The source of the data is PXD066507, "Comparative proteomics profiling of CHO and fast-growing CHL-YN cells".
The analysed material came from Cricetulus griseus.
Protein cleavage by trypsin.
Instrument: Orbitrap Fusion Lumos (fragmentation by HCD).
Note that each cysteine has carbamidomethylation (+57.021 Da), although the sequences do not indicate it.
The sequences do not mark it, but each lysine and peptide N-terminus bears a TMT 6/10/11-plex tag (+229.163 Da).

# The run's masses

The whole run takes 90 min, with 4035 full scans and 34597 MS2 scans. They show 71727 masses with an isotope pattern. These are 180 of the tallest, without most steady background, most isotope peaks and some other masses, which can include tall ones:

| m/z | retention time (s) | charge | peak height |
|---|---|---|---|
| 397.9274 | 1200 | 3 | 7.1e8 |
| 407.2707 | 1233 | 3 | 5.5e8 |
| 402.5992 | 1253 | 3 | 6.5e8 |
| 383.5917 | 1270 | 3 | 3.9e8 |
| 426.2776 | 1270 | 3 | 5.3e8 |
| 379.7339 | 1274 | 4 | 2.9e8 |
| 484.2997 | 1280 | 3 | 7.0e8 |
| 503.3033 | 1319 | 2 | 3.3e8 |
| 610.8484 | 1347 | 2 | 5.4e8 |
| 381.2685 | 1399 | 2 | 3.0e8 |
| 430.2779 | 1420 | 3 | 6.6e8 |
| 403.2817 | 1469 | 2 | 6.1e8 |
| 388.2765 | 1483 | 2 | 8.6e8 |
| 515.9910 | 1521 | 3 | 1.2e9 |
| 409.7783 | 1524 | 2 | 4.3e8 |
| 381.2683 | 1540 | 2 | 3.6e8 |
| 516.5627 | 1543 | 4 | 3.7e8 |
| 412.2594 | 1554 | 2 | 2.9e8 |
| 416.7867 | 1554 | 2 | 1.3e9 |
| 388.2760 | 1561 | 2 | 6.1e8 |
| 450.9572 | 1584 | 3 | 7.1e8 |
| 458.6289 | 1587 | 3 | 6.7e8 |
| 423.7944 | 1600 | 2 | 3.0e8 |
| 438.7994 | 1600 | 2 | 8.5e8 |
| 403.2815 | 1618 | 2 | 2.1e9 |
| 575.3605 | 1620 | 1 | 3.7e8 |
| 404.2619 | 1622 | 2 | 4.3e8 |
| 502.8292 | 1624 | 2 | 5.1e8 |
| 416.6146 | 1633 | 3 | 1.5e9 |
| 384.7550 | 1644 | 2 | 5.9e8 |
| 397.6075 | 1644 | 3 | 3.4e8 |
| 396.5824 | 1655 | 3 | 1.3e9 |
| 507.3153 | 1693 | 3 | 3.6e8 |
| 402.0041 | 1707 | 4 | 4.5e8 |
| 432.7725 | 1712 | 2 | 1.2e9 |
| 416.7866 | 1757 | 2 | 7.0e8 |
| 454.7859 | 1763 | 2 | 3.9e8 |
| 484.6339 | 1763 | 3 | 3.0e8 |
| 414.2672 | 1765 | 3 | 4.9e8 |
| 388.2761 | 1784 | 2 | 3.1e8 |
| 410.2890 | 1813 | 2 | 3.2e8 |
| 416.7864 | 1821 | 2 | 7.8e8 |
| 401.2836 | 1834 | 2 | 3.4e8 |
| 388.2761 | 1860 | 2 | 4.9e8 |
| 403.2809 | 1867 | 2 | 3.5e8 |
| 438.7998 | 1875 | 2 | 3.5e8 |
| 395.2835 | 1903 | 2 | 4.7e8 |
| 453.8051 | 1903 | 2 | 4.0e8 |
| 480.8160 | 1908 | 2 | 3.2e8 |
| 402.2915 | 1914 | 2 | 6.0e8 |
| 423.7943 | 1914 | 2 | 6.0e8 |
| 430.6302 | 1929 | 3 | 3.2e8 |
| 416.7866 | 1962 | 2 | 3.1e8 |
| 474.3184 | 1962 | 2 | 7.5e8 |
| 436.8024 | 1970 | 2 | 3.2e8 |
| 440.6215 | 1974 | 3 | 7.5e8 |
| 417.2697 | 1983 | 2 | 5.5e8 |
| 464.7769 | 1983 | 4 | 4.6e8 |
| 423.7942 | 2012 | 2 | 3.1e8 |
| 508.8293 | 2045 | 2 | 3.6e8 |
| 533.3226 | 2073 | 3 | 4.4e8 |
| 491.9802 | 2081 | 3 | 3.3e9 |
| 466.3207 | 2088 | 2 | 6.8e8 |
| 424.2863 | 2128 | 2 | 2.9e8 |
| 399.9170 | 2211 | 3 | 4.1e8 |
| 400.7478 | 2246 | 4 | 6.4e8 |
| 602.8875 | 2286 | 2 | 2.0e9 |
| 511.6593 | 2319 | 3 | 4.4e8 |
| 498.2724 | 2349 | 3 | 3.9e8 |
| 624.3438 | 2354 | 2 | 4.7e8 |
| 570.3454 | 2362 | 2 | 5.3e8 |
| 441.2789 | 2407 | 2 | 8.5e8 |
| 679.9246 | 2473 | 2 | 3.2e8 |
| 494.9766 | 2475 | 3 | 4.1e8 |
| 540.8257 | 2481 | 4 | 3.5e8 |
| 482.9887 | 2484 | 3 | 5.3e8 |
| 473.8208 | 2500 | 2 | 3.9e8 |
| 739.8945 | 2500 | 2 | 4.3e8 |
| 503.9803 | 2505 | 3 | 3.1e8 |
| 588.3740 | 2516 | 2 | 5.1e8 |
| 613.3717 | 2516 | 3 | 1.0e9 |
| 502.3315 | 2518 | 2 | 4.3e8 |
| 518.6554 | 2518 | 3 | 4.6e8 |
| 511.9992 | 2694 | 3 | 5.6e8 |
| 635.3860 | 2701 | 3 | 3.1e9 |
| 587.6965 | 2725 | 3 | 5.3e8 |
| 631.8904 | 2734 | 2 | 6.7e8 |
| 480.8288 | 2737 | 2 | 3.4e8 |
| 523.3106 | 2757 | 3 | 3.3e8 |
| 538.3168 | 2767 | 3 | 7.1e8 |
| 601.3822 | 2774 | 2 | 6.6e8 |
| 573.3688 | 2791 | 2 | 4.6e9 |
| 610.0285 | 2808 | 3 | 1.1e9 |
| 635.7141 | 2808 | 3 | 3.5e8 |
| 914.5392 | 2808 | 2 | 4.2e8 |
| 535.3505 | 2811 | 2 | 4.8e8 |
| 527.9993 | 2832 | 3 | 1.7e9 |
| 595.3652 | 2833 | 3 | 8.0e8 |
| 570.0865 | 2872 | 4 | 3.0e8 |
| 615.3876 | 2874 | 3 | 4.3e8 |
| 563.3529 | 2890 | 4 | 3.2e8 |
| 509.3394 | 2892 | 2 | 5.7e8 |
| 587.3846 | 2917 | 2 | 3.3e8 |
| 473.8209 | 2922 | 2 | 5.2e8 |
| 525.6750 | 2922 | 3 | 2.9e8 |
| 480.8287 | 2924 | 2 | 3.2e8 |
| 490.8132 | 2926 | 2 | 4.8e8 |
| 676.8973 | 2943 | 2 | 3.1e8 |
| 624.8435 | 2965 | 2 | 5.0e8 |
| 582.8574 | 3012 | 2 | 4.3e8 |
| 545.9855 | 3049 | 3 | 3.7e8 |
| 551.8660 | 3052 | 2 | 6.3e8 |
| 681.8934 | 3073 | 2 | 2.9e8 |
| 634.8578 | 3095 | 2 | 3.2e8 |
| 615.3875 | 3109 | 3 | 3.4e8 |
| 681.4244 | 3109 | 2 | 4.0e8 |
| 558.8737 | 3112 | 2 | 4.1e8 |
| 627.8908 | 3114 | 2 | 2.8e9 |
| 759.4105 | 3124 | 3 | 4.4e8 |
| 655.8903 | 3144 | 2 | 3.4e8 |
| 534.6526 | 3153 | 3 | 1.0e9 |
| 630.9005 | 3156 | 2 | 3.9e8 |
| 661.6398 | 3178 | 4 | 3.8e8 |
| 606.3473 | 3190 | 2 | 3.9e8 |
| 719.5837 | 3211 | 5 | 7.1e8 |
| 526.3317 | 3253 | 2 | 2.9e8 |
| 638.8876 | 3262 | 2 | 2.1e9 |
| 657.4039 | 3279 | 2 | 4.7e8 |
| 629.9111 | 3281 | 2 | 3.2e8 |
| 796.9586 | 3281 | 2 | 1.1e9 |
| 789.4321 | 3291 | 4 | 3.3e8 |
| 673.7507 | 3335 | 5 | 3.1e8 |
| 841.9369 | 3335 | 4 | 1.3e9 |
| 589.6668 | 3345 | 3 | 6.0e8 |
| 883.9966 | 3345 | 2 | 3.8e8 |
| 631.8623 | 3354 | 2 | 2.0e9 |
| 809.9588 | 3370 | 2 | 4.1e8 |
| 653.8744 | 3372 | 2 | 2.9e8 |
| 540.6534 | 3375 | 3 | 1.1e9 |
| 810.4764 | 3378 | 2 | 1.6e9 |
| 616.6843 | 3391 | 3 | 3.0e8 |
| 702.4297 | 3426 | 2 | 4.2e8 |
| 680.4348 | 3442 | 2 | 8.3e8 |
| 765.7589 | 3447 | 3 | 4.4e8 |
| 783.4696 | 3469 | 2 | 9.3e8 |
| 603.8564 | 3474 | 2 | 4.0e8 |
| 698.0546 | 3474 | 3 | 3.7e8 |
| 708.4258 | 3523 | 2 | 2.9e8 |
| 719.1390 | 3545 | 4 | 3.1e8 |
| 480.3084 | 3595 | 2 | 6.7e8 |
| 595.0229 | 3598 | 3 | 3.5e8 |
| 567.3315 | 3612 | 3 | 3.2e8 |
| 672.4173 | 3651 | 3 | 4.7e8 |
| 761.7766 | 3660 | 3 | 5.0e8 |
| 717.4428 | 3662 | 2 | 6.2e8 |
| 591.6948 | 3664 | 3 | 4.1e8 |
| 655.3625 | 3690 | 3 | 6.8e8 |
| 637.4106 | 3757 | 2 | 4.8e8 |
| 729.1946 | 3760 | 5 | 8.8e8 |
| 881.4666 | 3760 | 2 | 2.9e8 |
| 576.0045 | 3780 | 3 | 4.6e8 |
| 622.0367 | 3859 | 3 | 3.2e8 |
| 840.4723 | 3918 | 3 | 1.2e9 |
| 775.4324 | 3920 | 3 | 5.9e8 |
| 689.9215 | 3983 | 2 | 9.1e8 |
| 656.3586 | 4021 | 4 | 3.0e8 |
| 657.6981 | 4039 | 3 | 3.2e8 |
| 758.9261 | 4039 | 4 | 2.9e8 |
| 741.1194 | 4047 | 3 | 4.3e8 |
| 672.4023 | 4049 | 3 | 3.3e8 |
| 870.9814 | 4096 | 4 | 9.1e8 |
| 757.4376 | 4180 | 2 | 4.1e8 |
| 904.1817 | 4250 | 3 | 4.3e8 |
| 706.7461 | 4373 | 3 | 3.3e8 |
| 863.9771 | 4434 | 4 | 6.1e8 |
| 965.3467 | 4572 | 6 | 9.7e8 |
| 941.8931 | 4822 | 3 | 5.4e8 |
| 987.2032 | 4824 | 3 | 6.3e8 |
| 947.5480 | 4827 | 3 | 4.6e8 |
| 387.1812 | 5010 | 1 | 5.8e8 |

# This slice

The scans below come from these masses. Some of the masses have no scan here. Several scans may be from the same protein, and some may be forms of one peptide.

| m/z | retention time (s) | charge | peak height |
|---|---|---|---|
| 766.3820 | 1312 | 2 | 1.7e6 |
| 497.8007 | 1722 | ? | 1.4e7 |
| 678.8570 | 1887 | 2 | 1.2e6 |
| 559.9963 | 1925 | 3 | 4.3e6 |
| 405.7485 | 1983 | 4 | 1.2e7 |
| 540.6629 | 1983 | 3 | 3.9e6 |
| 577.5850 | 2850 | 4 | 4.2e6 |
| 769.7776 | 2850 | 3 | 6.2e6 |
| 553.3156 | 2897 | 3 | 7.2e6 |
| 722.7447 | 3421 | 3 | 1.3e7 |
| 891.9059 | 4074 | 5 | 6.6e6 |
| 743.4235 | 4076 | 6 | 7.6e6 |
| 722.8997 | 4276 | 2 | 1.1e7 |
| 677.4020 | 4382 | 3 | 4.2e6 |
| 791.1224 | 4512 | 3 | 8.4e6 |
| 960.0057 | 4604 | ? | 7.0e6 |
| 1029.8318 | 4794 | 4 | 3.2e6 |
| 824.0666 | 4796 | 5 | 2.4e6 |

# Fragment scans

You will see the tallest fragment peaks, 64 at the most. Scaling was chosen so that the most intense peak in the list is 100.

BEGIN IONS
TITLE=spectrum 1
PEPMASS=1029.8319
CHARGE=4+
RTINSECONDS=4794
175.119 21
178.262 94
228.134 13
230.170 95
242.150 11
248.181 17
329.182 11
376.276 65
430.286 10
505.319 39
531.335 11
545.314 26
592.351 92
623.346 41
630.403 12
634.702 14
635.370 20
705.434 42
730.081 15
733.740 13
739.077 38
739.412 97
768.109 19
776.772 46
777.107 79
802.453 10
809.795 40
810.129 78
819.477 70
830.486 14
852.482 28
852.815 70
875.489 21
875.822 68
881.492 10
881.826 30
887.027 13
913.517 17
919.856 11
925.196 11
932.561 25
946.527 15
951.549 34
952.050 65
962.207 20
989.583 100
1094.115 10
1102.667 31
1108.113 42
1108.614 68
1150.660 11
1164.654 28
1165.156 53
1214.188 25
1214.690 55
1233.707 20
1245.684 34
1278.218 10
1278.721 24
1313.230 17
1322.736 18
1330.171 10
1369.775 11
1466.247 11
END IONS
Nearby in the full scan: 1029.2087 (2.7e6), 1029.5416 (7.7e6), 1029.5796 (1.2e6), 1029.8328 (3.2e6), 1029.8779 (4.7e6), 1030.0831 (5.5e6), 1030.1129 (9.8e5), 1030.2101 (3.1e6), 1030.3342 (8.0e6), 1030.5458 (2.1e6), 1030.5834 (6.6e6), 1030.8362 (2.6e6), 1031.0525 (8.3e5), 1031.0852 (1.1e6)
Interpretation: SLDKNNDGKIEPSEIVQSLQMLGLNLSEK
How sure: 0.99
Ion assignments:
y7: 989.583
b14³⁺ M+1: 739.412
whole tag: 230.170
y3: 592.351
b15³⁺ M+1: 777.107
b16³⁺ M+1: 810.129
y5: 819.477
b17³⁺ M+1: 852.815
b14²⁺ M+1: 1108.614
b11²⁺ M+1: 952.050
y1: 376.276
b16²⁺ M+1: 1214.690
b15²⁺ M+1: 1165.156
b15³⁺: 776.772
y4: 705.434
b14²⁺: 1108.113
b7²⁺: 623.346
b16³⁺: 809.795
y2: 505.319
b14³⁺: 739.077
b11²⁺: 951.549
b7: 1245.684
y8: 1102.667
b18³⁺ M+1: 881.826
b15²⁺: 1164.654
b17³⁺: 852.482
b3: 545.314
y6: 932.561
b16²⁺: 1214.188
b17²⁺ M+1: 1278.721
y9: 1233.707
b18-NH3²⁺: 1313.230
b11³⁺: 634.702
b9²⁺: 830.486
b10²⁺: 887.027
int. VQ: 228.134
int. LQ: 242.150
b19-NH3²⁺: 1369.775
int. QSL: 329.182
b18³⁺: 881.492
b17²⁺: 1278.218
b2: 430.286
y5-NH3: 802.453

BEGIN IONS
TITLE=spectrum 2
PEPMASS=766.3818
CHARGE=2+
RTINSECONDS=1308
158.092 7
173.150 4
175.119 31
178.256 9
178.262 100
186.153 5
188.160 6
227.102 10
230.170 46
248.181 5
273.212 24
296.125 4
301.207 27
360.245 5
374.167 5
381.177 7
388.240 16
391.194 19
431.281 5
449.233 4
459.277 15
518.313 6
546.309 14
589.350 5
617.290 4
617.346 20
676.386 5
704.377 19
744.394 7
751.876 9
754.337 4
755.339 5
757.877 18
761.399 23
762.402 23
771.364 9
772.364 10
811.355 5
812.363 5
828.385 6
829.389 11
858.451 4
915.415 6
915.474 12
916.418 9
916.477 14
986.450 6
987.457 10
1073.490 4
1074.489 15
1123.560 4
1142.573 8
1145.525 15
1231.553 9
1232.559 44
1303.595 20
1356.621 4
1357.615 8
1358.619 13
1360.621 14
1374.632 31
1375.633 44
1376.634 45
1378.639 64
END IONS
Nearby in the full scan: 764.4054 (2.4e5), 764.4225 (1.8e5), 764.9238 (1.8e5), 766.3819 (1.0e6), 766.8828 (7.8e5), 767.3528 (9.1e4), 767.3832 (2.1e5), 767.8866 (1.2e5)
Interpretation: ASASASGPGPESER
How sure: 0.99
Ion assignments:
whole tag: 230.170
y1: 175.119
b1: 301.207
a1: 273.212
b7: 761.399
b5: 617.346
b6: 704.377
y3: 391.194
b2: 388.240
b3: 459.277
b9 M+1: 916.477
b4: 546.309
b9: 915.474
y13: 1231.553
y7: 771.364
int. PGPE: 381.177
y1-NH3: 158.092
a4: 518.313
y10: 986.450
y9: 915.415
y8: 828.385
a3: 431.281
y8-NH3: 811.355
a6: 676.386
a2: 360.245
a5: 589.350
y3-NH3: 374.167
y5: 617.290
b11-H2O: 1123.560
y7-NH3: 754.337
y11: 1073.490
b8: 858.451

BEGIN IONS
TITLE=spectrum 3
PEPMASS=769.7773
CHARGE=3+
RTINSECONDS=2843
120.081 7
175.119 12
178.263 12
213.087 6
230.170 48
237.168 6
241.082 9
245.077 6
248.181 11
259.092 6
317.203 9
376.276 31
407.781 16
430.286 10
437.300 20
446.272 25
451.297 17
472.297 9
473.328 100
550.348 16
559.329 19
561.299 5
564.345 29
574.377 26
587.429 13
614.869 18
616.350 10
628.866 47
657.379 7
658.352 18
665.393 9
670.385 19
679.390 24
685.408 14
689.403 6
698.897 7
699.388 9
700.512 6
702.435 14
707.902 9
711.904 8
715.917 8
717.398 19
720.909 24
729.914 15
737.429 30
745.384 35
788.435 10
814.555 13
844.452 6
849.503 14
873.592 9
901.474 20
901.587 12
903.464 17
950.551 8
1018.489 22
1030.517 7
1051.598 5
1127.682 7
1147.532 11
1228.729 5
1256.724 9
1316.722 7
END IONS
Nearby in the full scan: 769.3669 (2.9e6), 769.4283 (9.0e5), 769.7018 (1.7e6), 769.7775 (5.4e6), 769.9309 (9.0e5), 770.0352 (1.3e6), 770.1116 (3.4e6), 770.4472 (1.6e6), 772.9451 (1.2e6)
Interpretation: KLNSPEETTFQTPK
How sure: 0.99
Ion assignments:
y2: 473.328
whole tag: 230.170
b7²⁺: 628.866
y1: 376.276
b6²⁺: 564.345
y3: 574.377
b9-H2O²⁺: 720.909
b8²⁺: 679.390
b8-H2O²⁺: 670.385
b4²⁺: 451.297
b3²⁺: 407.781
b9²⁺: 729.914
y4-NH3: 685.408
y5: 849.503
y4: 702.435
b1: 587.429
b3: 814.555
b4: 901.587
b7: 1256.724
a4: 873.592
int. EE-H2O: 241.082
y6: 950.551
immonium F: 120.081
b6: 1127.682
y2²⁺: 237.168
int. EE: 259.092
b2: 700.512
y7: 1051.598
a7: 1228.729
Probable second peptide in the scan: SIEGTADDEEEGVSPDSAIR/3 at m/z 769.37, with y1 175.119, b2 430.286, y4 446.272, b3 559.329, y5 561.299, b4 616.350, y6 658.352, b5 717.398, y7 745.384, b6 788.435, y8 844.452, y9 901.474, b7 903.464, b8 1018.489, y10 1030.517, b9 1147.532

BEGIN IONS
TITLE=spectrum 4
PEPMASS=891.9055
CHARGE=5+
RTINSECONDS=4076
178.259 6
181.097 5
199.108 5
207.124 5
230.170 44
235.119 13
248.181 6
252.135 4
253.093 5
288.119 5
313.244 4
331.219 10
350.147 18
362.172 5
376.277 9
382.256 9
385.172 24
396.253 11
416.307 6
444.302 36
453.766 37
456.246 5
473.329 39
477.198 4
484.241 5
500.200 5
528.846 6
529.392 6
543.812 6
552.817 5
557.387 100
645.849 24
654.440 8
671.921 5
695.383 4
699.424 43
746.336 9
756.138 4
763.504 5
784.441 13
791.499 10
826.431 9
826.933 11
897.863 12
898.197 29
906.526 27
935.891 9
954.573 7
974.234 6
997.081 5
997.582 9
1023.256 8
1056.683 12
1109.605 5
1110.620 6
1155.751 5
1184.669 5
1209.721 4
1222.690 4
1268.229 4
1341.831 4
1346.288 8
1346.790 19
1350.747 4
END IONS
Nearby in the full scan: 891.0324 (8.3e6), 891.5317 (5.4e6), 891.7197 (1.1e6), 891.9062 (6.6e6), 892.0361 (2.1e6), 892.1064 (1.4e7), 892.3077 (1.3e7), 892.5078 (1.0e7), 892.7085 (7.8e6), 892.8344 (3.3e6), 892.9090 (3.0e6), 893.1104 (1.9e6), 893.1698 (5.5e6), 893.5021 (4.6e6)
Interpretation: TILPHDPTADVFDIPAEEKPVEIQWVKPEPK
How sure: 0.99
Ion assignments:
b3: 557.387
whole tag: 230.170
y4: 699.424
y2: 473.329
b6²⁺: 453.766
b2: 444.302
y17³⁺ M+1: 898.197
b6: 906.526
b10²⁺: 645.849
int. DPTA: 385.172
y17²⁺ M+1: 1346.790
int. PHD: 350.147
int. PH: 235.119
int. PAEEK: 784.441
y17³⁺: 897.863
y5: 1056.683
b5²⁺: 396.253
b13²⁺ M+1: 826.933
b5: 791.499
b1: 331.219
b13²⁺: 826.431
y1: 376.277
y17²⁺: 1346.288
b4: 654.440
y12²⁺: 954.573
a3: 529.392
y5²⁺: 528.846
b8-H2O²⁺: 543.812
a2: 416.307
int. DVF: 362.172
int. HD: 253.093
int. TAD: 288.119
a5: 763.504
int. PT-H2O: 181.097
b8²⁺: 552.817
int. PTADV: 484.241
y6: 1155.751
int. PH-CO: 207.124
int. PT: 199.108
b11²⁺: 695.383
y7: 1341.831
int. DVFD: 477.198

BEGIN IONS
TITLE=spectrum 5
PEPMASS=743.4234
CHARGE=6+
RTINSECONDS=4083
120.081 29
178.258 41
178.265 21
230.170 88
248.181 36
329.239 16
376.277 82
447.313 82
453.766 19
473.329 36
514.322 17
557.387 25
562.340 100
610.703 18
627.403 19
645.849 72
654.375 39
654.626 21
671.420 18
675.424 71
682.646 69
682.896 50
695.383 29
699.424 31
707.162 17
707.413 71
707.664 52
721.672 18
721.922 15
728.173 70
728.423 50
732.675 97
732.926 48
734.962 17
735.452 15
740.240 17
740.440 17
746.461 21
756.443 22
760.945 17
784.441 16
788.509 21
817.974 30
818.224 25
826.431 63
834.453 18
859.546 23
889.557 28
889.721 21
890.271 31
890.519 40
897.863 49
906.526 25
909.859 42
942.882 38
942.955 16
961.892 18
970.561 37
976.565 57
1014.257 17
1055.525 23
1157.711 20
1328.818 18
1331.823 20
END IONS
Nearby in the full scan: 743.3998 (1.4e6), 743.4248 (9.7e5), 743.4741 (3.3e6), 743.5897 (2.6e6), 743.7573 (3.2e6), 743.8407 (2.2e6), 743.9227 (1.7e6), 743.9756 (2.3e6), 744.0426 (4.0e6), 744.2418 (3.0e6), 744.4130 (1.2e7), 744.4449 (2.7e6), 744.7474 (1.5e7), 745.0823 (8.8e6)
The same neutral mass as scan 4, at another charge and at about the same time. Shared peaks include that scan's b6²⁺, b10²⁺, b11²⁺, b13²⁺, y1, y2, y4 and y17³⁺.
Interpretation: TILPHDPTADVFDIPAEEKPVEIQWVKPEPK
How sure: 0.90
Ion assignments:
whole tag: 230.170
y1: 376.277
b10²⁺: 645.849
b13²⁺: 826.431
y17³⁺: 897.863
y2: 473.329
y4: 699.424
b11²⁺: 695.383
immonium F: 120.081
b6: 906.526
b3: 557.387
b6²⁺: 453.766
y7²⁺: 671.420
int. PAEEK: 784.441
y8²⁺: 735.452

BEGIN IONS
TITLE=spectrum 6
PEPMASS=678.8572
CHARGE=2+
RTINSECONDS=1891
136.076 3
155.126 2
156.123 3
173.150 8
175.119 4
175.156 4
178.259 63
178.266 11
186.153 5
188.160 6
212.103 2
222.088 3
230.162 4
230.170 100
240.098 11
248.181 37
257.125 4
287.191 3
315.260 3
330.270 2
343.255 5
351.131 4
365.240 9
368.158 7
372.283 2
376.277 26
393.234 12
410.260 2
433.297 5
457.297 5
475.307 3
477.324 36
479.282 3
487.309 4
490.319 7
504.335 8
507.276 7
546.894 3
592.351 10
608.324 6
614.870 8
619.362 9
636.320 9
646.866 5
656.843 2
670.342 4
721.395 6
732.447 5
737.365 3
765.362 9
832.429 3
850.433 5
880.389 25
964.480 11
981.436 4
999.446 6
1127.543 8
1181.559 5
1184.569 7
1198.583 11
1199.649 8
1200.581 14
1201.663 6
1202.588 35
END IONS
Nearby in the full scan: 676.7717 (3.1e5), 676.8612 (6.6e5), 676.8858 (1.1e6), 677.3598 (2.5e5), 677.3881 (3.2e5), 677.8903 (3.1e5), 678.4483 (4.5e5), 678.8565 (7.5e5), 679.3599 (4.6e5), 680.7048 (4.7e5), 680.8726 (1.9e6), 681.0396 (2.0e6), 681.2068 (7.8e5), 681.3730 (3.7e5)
Interpretation: YNEEDTK
How sure: 0.99
Ion assignments:
whole tag: 230.170
y2: 477.324
y1: 376.277
b5: 880.389
b1: 393.234
y6: 964.480
y3: 592.351
a1: 365.240
b4: 765.362
b3: 636.320
b2: 507.276
y4: 721.395
a3: 608.324
y5: 850.433
precursor-NH3²⁺: 670.342
b6: 981.436
a2: 479.282
a4: 737.365
y5-H2O: 832.429
immonium Y: 136.076

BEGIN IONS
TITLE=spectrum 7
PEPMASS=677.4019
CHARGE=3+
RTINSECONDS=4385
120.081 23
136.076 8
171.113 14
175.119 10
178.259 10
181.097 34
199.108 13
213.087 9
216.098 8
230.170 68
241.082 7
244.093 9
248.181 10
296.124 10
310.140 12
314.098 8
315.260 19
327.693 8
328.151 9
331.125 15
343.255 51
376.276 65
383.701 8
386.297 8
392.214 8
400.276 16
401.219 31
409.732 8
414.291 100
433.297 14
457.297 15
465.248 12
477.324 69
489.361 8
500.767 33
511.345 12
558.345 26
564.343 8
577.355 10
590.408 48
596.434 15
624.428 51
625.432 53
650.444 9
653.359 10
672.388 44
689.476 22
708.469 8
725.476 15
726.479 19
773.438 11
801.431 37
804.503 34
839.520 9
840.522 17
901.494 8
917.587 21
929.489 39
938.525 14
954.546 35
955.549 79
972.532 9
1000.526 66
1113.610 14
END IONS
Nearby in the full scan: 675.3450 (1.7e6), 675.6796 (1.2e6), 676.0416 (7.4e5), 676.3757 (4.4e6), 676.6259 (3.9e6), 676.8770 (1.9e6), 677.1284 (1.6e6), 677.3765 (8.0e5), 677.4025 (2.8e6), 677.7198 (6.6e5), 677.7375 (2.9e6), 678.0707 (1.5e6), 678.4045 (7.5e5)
Interpretation: GIGTNEQAIIDVLTK
How sure: 0.99
Ion assignments:
y2: 477.324
whole tag: 230.170
b8: 1000.526
y1: 376.276
y3: 590.408
b5: 672.388
b7: 929.489
b6: 801.431
y5: 804.503
b4: 558.345
y4: 689.476
y6: 917.587
b2: 400.276
b3: 457.297
b9: 1113.610
a6: 773.438
a8: 972.532
a7: 901.494

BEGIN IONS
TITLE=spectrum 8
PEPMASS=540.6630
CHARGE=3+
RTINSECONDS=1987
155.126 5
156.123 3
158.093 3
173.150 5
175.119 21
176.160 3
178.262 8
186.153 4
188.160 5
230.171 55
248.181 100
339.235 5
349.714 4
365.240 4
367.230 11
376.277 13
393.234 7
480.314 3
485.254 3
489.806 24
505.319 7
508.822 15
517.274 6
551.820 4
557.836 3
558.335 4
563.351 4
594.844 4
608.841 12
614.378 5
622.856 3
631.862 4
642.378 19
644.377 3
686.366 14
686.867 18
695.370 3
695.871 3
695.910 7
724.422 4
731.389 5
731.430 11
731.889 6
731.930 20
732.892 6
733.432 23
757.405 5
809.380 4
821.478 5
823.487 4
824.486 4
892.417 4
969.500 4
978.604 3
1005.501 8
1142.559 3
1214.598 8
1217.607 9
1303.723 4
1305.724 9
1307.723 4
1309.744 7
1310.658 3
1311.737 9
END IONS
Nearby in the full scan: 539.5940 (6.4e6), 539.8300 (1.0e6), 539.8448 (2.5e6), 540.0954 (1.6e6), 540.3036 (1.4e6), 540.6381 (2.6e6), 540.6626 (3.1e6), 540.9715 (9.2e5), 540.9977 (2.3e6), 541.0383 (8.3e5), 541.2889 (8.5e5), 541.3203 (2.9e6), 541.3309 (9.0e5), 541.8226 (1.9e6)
Interpretation: YLKDHEK
How sure: 0.99
Ion assignments:
whole tag: 230.171
b4²⁺: 489.806
y3: 642.378
y1: 376.277
y2: 505.319
b1: 393.234
y4: 757.405
y6²⁺: 614.378
b5²⁺: 558.335
a1: 365.240
y5²⁺: 557.836
b6²⁺: 622.856
b4: 978.604

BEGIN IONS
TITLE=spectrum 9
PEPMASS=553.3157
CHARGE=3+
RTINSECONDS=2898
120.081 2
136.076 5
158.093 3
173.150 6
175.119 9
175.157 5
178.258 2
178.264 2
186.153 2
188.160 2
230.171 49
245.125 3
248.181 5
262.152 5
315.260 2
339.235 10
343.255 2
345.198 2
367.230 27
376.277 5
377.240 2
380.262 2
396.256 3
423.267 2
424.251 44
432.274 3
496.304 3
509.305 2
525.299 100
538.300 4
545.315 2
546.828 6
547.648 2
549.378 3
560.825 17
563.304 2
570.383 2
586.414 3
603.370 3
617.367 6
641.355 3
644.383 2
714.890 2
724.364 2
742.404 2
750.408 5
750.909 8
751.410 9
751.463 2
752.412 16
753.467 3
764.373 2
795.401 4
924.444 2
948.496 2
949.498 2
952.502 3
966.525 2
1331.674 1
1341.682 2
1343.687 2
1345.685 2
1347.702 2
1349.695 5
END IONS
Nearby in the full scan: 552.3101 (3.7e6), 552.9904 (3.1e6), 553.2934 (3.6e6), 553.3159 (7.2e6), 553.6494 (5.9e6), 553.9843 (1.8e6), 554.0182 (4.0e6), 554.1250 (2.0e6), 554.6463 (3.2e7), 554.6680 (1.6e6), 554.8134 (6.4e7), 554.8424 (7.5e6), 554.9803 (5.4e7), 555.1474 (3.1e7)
Interpretation: FKEAGELYSR
How sure: 0.99
Ion assignments:
whole tag: 230.171
b6²⁺: 560.825
y1: 175.119
b7²⁺: 617.367
immonium Y: 136.076
y2: 262.152
y7: 795.401
y4: 538.300
b3²⁺: 432.274
y1-NH3: 158.093
y2-NH3: 245.125
b5²⁺: 496.304
y9²⁺: 641.355
y8: 924.444
y6: 724.364
b3-H2O²⁺: 423.267
immonium F: 120.081
b1: 377.240

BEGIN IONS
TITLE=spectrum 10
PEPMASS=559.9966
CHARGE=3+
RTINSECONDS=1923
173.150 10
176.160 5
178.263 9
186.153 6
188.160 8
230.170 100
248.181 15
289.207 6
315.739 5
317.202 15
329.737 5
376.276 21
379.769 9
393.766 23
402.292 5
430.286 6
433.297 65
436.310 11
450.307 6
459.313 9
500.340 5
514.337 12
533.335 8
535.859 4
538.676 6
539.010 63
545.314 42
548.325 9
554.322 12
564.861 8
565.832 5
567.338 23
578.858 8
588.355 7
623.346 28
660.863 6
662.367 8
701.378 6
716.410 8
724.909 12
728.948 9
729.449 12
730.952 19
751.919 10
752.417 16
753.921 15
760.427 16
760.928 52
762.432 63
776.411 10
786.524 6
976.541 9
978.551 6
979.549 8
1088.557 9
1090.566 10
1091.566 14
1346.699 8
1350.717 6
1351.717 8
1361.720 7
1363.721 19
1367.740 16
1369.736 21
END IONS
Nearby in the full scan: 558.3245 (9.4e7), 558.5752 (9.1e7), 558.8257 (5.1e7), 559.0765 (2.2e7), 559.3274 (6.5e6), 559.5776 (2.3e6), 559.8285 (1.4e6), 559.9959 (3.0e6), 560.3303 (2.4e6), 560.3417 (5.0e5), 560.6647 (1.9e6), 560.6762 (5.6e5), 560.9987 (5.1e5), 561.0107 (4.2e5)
Against scan 1, the neutral mass is about 2438.33 Da lighter. Recurring here: that scan's b2, b3, b7²⁺ and y1.
Interpretation: SLDKNNDGK
How sure: 0.99
Ion assignments:
whole tag: 230.170
y2: 433.297
b3: 545.314
b7²⁺: 623.346
y6²⁺: 567.338
y1: 376.276
b1: 317.202
precursor-NH3³⁺: 554.322
y5: 776.411
y3: 548.325
y4: 662.367
b2: 430.286
a1: 289.207
int. DKNN: 701.378
b6²⁺: 565.832
a2: 402.292

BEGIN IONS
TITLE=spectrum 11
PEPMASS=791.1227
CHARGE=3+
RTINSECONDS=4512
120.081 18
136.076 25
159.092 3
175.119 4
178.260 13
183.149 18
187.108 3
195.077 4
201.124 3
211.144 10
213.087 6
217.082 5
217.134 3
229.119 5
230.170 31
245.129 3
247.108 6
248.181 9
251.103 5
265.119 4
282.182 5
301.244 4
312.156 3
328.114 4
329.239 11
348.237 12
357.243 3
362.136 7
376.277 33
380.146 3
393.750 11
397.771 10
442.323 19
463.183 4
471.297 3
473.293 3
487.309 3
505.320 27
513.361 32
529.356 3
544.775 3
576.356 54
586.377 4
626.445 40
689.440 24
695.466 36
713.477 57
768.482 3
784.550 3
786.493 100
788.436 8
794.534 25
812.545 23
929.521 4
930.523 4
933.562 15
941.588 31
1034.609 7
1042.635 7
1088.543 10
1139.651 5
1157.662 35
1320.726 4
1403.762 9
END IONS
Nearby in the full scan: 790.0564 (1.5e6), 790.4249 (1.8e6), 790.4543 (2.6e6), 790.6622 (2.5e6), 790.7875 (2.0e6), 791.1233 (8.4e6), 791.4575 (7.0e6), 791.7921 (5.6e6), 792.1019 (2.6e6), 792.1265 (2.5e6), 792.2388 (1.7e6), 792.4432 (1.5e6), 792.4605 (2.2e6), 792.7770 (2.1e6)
Interpretation: unassigned

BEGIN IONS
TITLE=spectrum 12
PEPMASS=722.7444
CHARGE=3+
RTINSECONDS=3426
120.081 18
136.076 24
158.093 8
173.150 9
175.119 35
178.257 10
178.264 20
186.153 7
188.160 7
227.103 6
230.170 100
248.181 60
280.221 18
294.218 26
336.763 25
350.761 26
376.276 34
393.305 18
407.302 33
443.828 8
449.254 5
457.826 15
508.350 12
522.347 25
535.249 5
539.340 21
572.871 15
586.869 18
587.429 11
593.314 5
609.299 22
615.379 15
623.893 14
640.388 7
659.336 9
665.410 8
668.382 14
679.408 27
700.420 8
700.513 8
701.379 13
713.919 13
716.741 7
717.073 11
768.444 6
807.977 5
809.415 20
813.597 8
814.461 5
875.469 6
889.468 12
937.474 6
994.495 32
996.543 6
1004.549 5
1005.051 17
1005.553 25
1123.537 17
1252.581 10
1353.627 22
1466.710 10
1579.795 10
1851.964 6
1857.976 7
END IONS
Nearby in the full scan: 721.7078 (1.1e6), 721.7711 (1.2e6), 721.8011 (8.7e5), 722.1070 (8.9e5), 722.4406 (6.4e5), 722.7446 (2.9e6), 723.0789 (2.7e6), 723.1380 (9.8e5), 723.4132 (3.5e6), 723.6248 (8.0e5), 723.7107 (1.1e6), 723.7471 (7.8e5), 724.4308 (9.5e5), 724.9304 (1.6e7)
Interpretation: KLLTEEGQSLGTFER
How sure: 0.99
Ion assignments:
whole tag: 230.170
y1: 175.119
b3²⁺: 407.302
y9: 994.495
b8²⁺: 679.408
b2²⁺: 350.761
b1²⁺: 294.218
b5²⁺: 522.347
y5: 609.299
y12: 1353.627
y7: 809.415
immonium F: 120.081
b6²⁺: 586.869
y10: 1123.537
b4²⁺: 457.826
b7²⁺: 615.379
b9-H2O²⁺: 713.919
precursor-NH3³⁺: 717.073
b1: 587.429
y14: 1579.795
y11: 1252.581
y13: 1466.710
b3: 813.597
y1-NH3: 158.093
b2: 700.513
precursor-H2O³⁺: 716.741
y8: 937.474
b11²⁺: 807.977
y4-NH3: 535.249

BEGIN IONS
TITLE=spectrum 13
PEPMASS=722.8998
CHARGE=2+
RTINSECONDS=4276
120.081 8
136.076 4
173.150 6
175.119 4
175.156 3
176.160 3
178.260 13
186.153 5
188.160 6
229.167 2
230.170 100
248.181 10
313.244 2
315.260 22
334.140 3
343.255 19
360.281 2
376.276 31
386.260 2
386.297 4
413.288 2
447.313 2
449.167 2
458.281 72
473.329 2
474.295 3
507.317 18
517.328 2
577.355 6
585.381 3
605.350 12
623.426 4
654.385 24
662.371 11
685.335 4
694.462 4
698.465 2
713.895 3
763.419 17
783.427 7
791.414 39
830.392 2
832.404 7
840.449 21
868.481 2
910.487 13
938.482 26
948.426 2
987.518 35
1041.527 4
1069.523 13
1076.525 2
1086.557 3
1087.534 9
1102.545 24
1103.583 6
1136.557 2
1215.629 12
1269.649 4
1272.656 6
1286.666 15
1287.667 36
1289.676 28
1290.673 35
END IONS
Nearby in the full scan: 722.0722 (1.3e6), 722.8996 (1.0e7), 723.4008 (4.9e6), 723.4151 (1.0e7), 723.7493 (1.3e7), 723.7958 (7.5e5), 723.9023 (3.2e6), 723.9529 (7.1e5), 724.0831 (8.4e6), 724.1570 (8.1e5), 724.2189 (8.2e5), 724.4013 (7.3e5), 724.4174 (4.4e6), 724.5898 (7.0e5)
Interpretation: LDFGEFMK
How sure: 0.99
Ion assignments:
whole tag: 230.170
b2: 458.281
b5: 791.414
y6: 987.518
y1: 376.276
b6: 938.482
y7: 1102.545
y3: 654.385
a1: 315.260
y5: 840.449
b1: 343.255
y2: 507.317
a5: 763.419
b7: 1069.523
a6: 910.487
b3: 605.350
b4: 662.371
immonium F: 120.081
y4: 783.427
a3: 577.355
a7: 1041.527
int. FGE: 334.140
precursor-H2O²⁺: 713.895
int. DFGE: 449.167

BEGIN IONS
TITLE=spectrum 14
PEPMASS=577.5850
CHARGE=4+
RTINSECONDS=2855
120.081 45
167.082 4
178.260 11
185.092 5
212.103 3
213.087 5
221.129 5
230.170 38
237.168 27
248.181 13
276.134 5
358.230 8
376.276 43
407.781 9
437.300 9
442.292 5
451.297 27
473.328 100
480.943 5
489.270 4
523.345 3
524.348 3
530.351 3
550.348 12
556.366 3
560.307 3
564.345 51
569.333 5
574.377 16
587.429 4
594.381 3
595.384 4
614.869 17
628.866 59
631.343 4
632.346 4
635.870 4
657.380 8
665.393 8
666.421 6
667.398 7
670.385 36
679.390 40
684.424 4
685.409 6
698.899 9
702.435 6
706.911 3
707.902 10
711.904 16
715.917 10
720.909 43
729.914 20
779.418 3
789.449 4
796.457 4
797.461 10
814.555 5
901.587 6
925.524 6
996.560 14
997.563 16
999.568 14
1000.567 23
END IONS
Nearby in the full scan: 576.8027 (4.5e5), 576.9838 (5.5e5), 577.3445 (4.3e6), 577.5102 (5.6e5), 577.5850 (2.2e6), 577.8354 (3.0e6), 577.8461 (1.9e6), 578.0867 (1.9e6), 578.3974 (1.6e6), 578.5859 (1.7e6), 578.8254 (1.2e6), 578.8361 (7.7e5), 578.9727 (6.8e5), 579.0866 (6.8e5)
Same neutral mass as scan 3, at another charge and at about the same time. The peaks in common include that scan's b7²⁺, b8²⁺, b9²⁺, y1, y2, y2²⁺, y3 and y4.
Interpretation: KLNSPEETTFQTPK
How sure: 0.99
Ion assignments:
y2: 473.328
b7²⁺: 628.866
b6²⁺: 564.345
immonium F: 120.081
y1: 376.276
b9-H2O²⁺: 720.909
b8²⁺: 679.390
whole tag: 230.170
b8-H2O²⁺: 670.385
b4²⁺: 451.297
y2²⁺: 237.168
b9²⁺: 729.914
y3: 574.377
b3²⁺: 407.781
y4-NH3: 685.409
y4: 702.435
b4: 901.587
int. SP: 185.092
b3: 814.555
int. FQ: 276.134
b4-H2O²⁺: 442.292
b1: 587.429
int. SP-H2O: 167.082
y4-H2O: 684.424
y3-H2O: 556.366

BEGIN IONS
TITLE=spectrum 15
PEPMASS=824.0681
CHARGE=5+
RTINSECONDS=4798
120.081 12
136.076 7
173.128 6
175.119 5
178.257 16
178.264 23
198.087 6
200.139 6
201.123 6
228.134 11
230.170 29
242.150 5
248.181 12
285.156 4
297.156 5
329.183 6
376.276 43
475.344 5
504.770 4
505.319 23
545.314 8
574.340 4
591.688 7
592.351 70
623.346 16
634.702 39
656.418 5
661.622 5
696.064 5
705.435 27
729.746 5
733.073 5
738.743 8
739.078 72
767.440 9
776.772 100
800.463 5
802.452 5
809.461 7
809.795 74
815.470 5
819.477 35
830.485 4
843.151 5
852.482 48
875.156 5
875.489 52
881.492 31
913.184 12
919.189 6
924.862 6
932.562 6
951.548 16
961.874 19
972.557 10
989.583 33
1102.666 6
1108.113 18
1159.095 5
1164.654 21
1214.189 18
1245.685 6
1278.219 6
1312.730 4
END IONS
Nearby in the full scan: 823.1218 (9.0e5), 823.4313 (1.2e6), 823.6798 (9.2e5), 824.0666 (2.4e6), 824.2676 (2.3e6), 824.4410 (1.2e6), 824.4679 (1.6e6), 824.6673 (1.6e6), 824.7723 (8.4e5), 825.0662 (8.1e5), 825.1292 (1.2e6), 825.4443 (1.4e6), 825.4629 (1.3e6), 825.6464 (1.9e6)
The same neutral mass as scan 1, at another charge and at about the same time. Shared peaks include scan 1's y1, y2, y3, y4, y5, y6, y7 and y8.
Interpretation: SLDKNNDGKIEPSEIVQSLQMLGLNLSEK
How sure: 0.99
Ion assignments:
b15³⁺: 776.772
b16³⁺: 809.795
b14³⁺: 739.078
y3: 592.351
b17³⁺: 852.482
y1: 376.276
b11³⁺: 634.702
y5: 819.477
y7: 989.583
b18³⁺: 881.492
whole tag: 230.170
y4: 705.435
y2: 505.319
b15²⁺: 1164.654
b20³⁺: 961.874
b16²⁺: 1214.189
b14²⁺: 1108.113
b7²⁺: 623.346
b11²⁺: 951.548
int. VQ: 228.134
y7-NH3: 972.557
b3: 545.314
b10³⁺: 591.688
y8: 1102.666
y6: 932.562
int. SL-CO: 173.128
int. SL: 201.123
b17²⁺: 1278.219
int. VQ-CO: 200.139
b7: 1245.685
int. QSL: 329.183
b19³⁺: 919.189
int. LQ: 242.150
b13³⁺: 696.064
y5-NH3: 802.452
b9²⁺: 830.485
b18-H2O²⁺: 1312.730
y3-H2O: 574.340
int. GLN: 285.156

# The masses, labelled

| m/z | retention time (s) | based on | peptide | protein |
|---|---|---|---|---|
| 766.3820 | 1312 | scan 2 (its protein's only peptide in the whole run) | ASASASGPGPESER | Pdk1 (rests on one peptide) |
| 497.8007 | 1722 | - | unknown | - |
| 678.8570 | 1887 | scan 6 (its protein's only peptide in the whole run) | YNEEDTK | Ttf1 (rests on one peptide) |
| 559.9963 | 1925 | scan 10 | SLDKNNDGK | Slc25a24 |
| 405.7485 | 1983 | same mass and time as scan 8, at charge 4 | YLKDHEK | Slc25a24 |
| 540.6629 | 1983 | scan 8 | YLKDHEK | Slc25a24 |
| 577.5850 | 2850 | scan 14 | KLNSPEETTFQTPK | Ndc1 |
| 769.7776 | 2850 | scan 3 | KLNSPEETTFQTPK | Ndc1 |
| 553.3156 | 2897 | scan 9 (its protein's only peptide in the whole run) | FKEAGELYSR | Pdcd11 (rests on one peptide) |
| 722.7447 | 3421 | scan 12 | KLLTEEGQSLGTFER | Slc25a24 |
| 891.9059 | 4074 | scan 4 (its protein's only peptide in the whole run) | TILPHDPTADVFDIPAEEKPVEIQWVKPEPK | Brix1 (rests on one peptide) |
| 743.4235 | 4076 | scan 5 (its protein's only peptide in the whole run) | TILPHDPTADVFDIPAEEKPVEIQWVKPEPK | Brix1 (rests on one peptide) |
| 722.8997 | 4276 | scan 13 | LDFGEFMK | Slc25a24 |
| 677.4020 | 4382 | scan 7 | GIGTNEQAIIDVLTK | Annexin (A0A8C2M6L5) |
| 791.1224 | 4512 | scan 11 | unknown | - |
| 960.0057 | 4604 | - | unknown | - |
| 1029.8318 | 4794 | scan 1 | SLDKNNDGKIEPSEIVQSLQMLGLNLSEK | Slc25a24 |
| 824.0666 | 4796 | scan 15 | SLDKNNDGKIEPSEIVQSLQMLGLNLSEK | Slc25a24 |

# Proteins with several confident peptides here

- Scans 1, 8, 10, 12, 13 and 15: 5 peptides of Mitochondrial adenyl nucleotide antiporter SLC25A24 (Slc25a24, A0A8C2MCZ0). These scans cover residues 75-89, 97-125 and 275-289 of its 475 residues.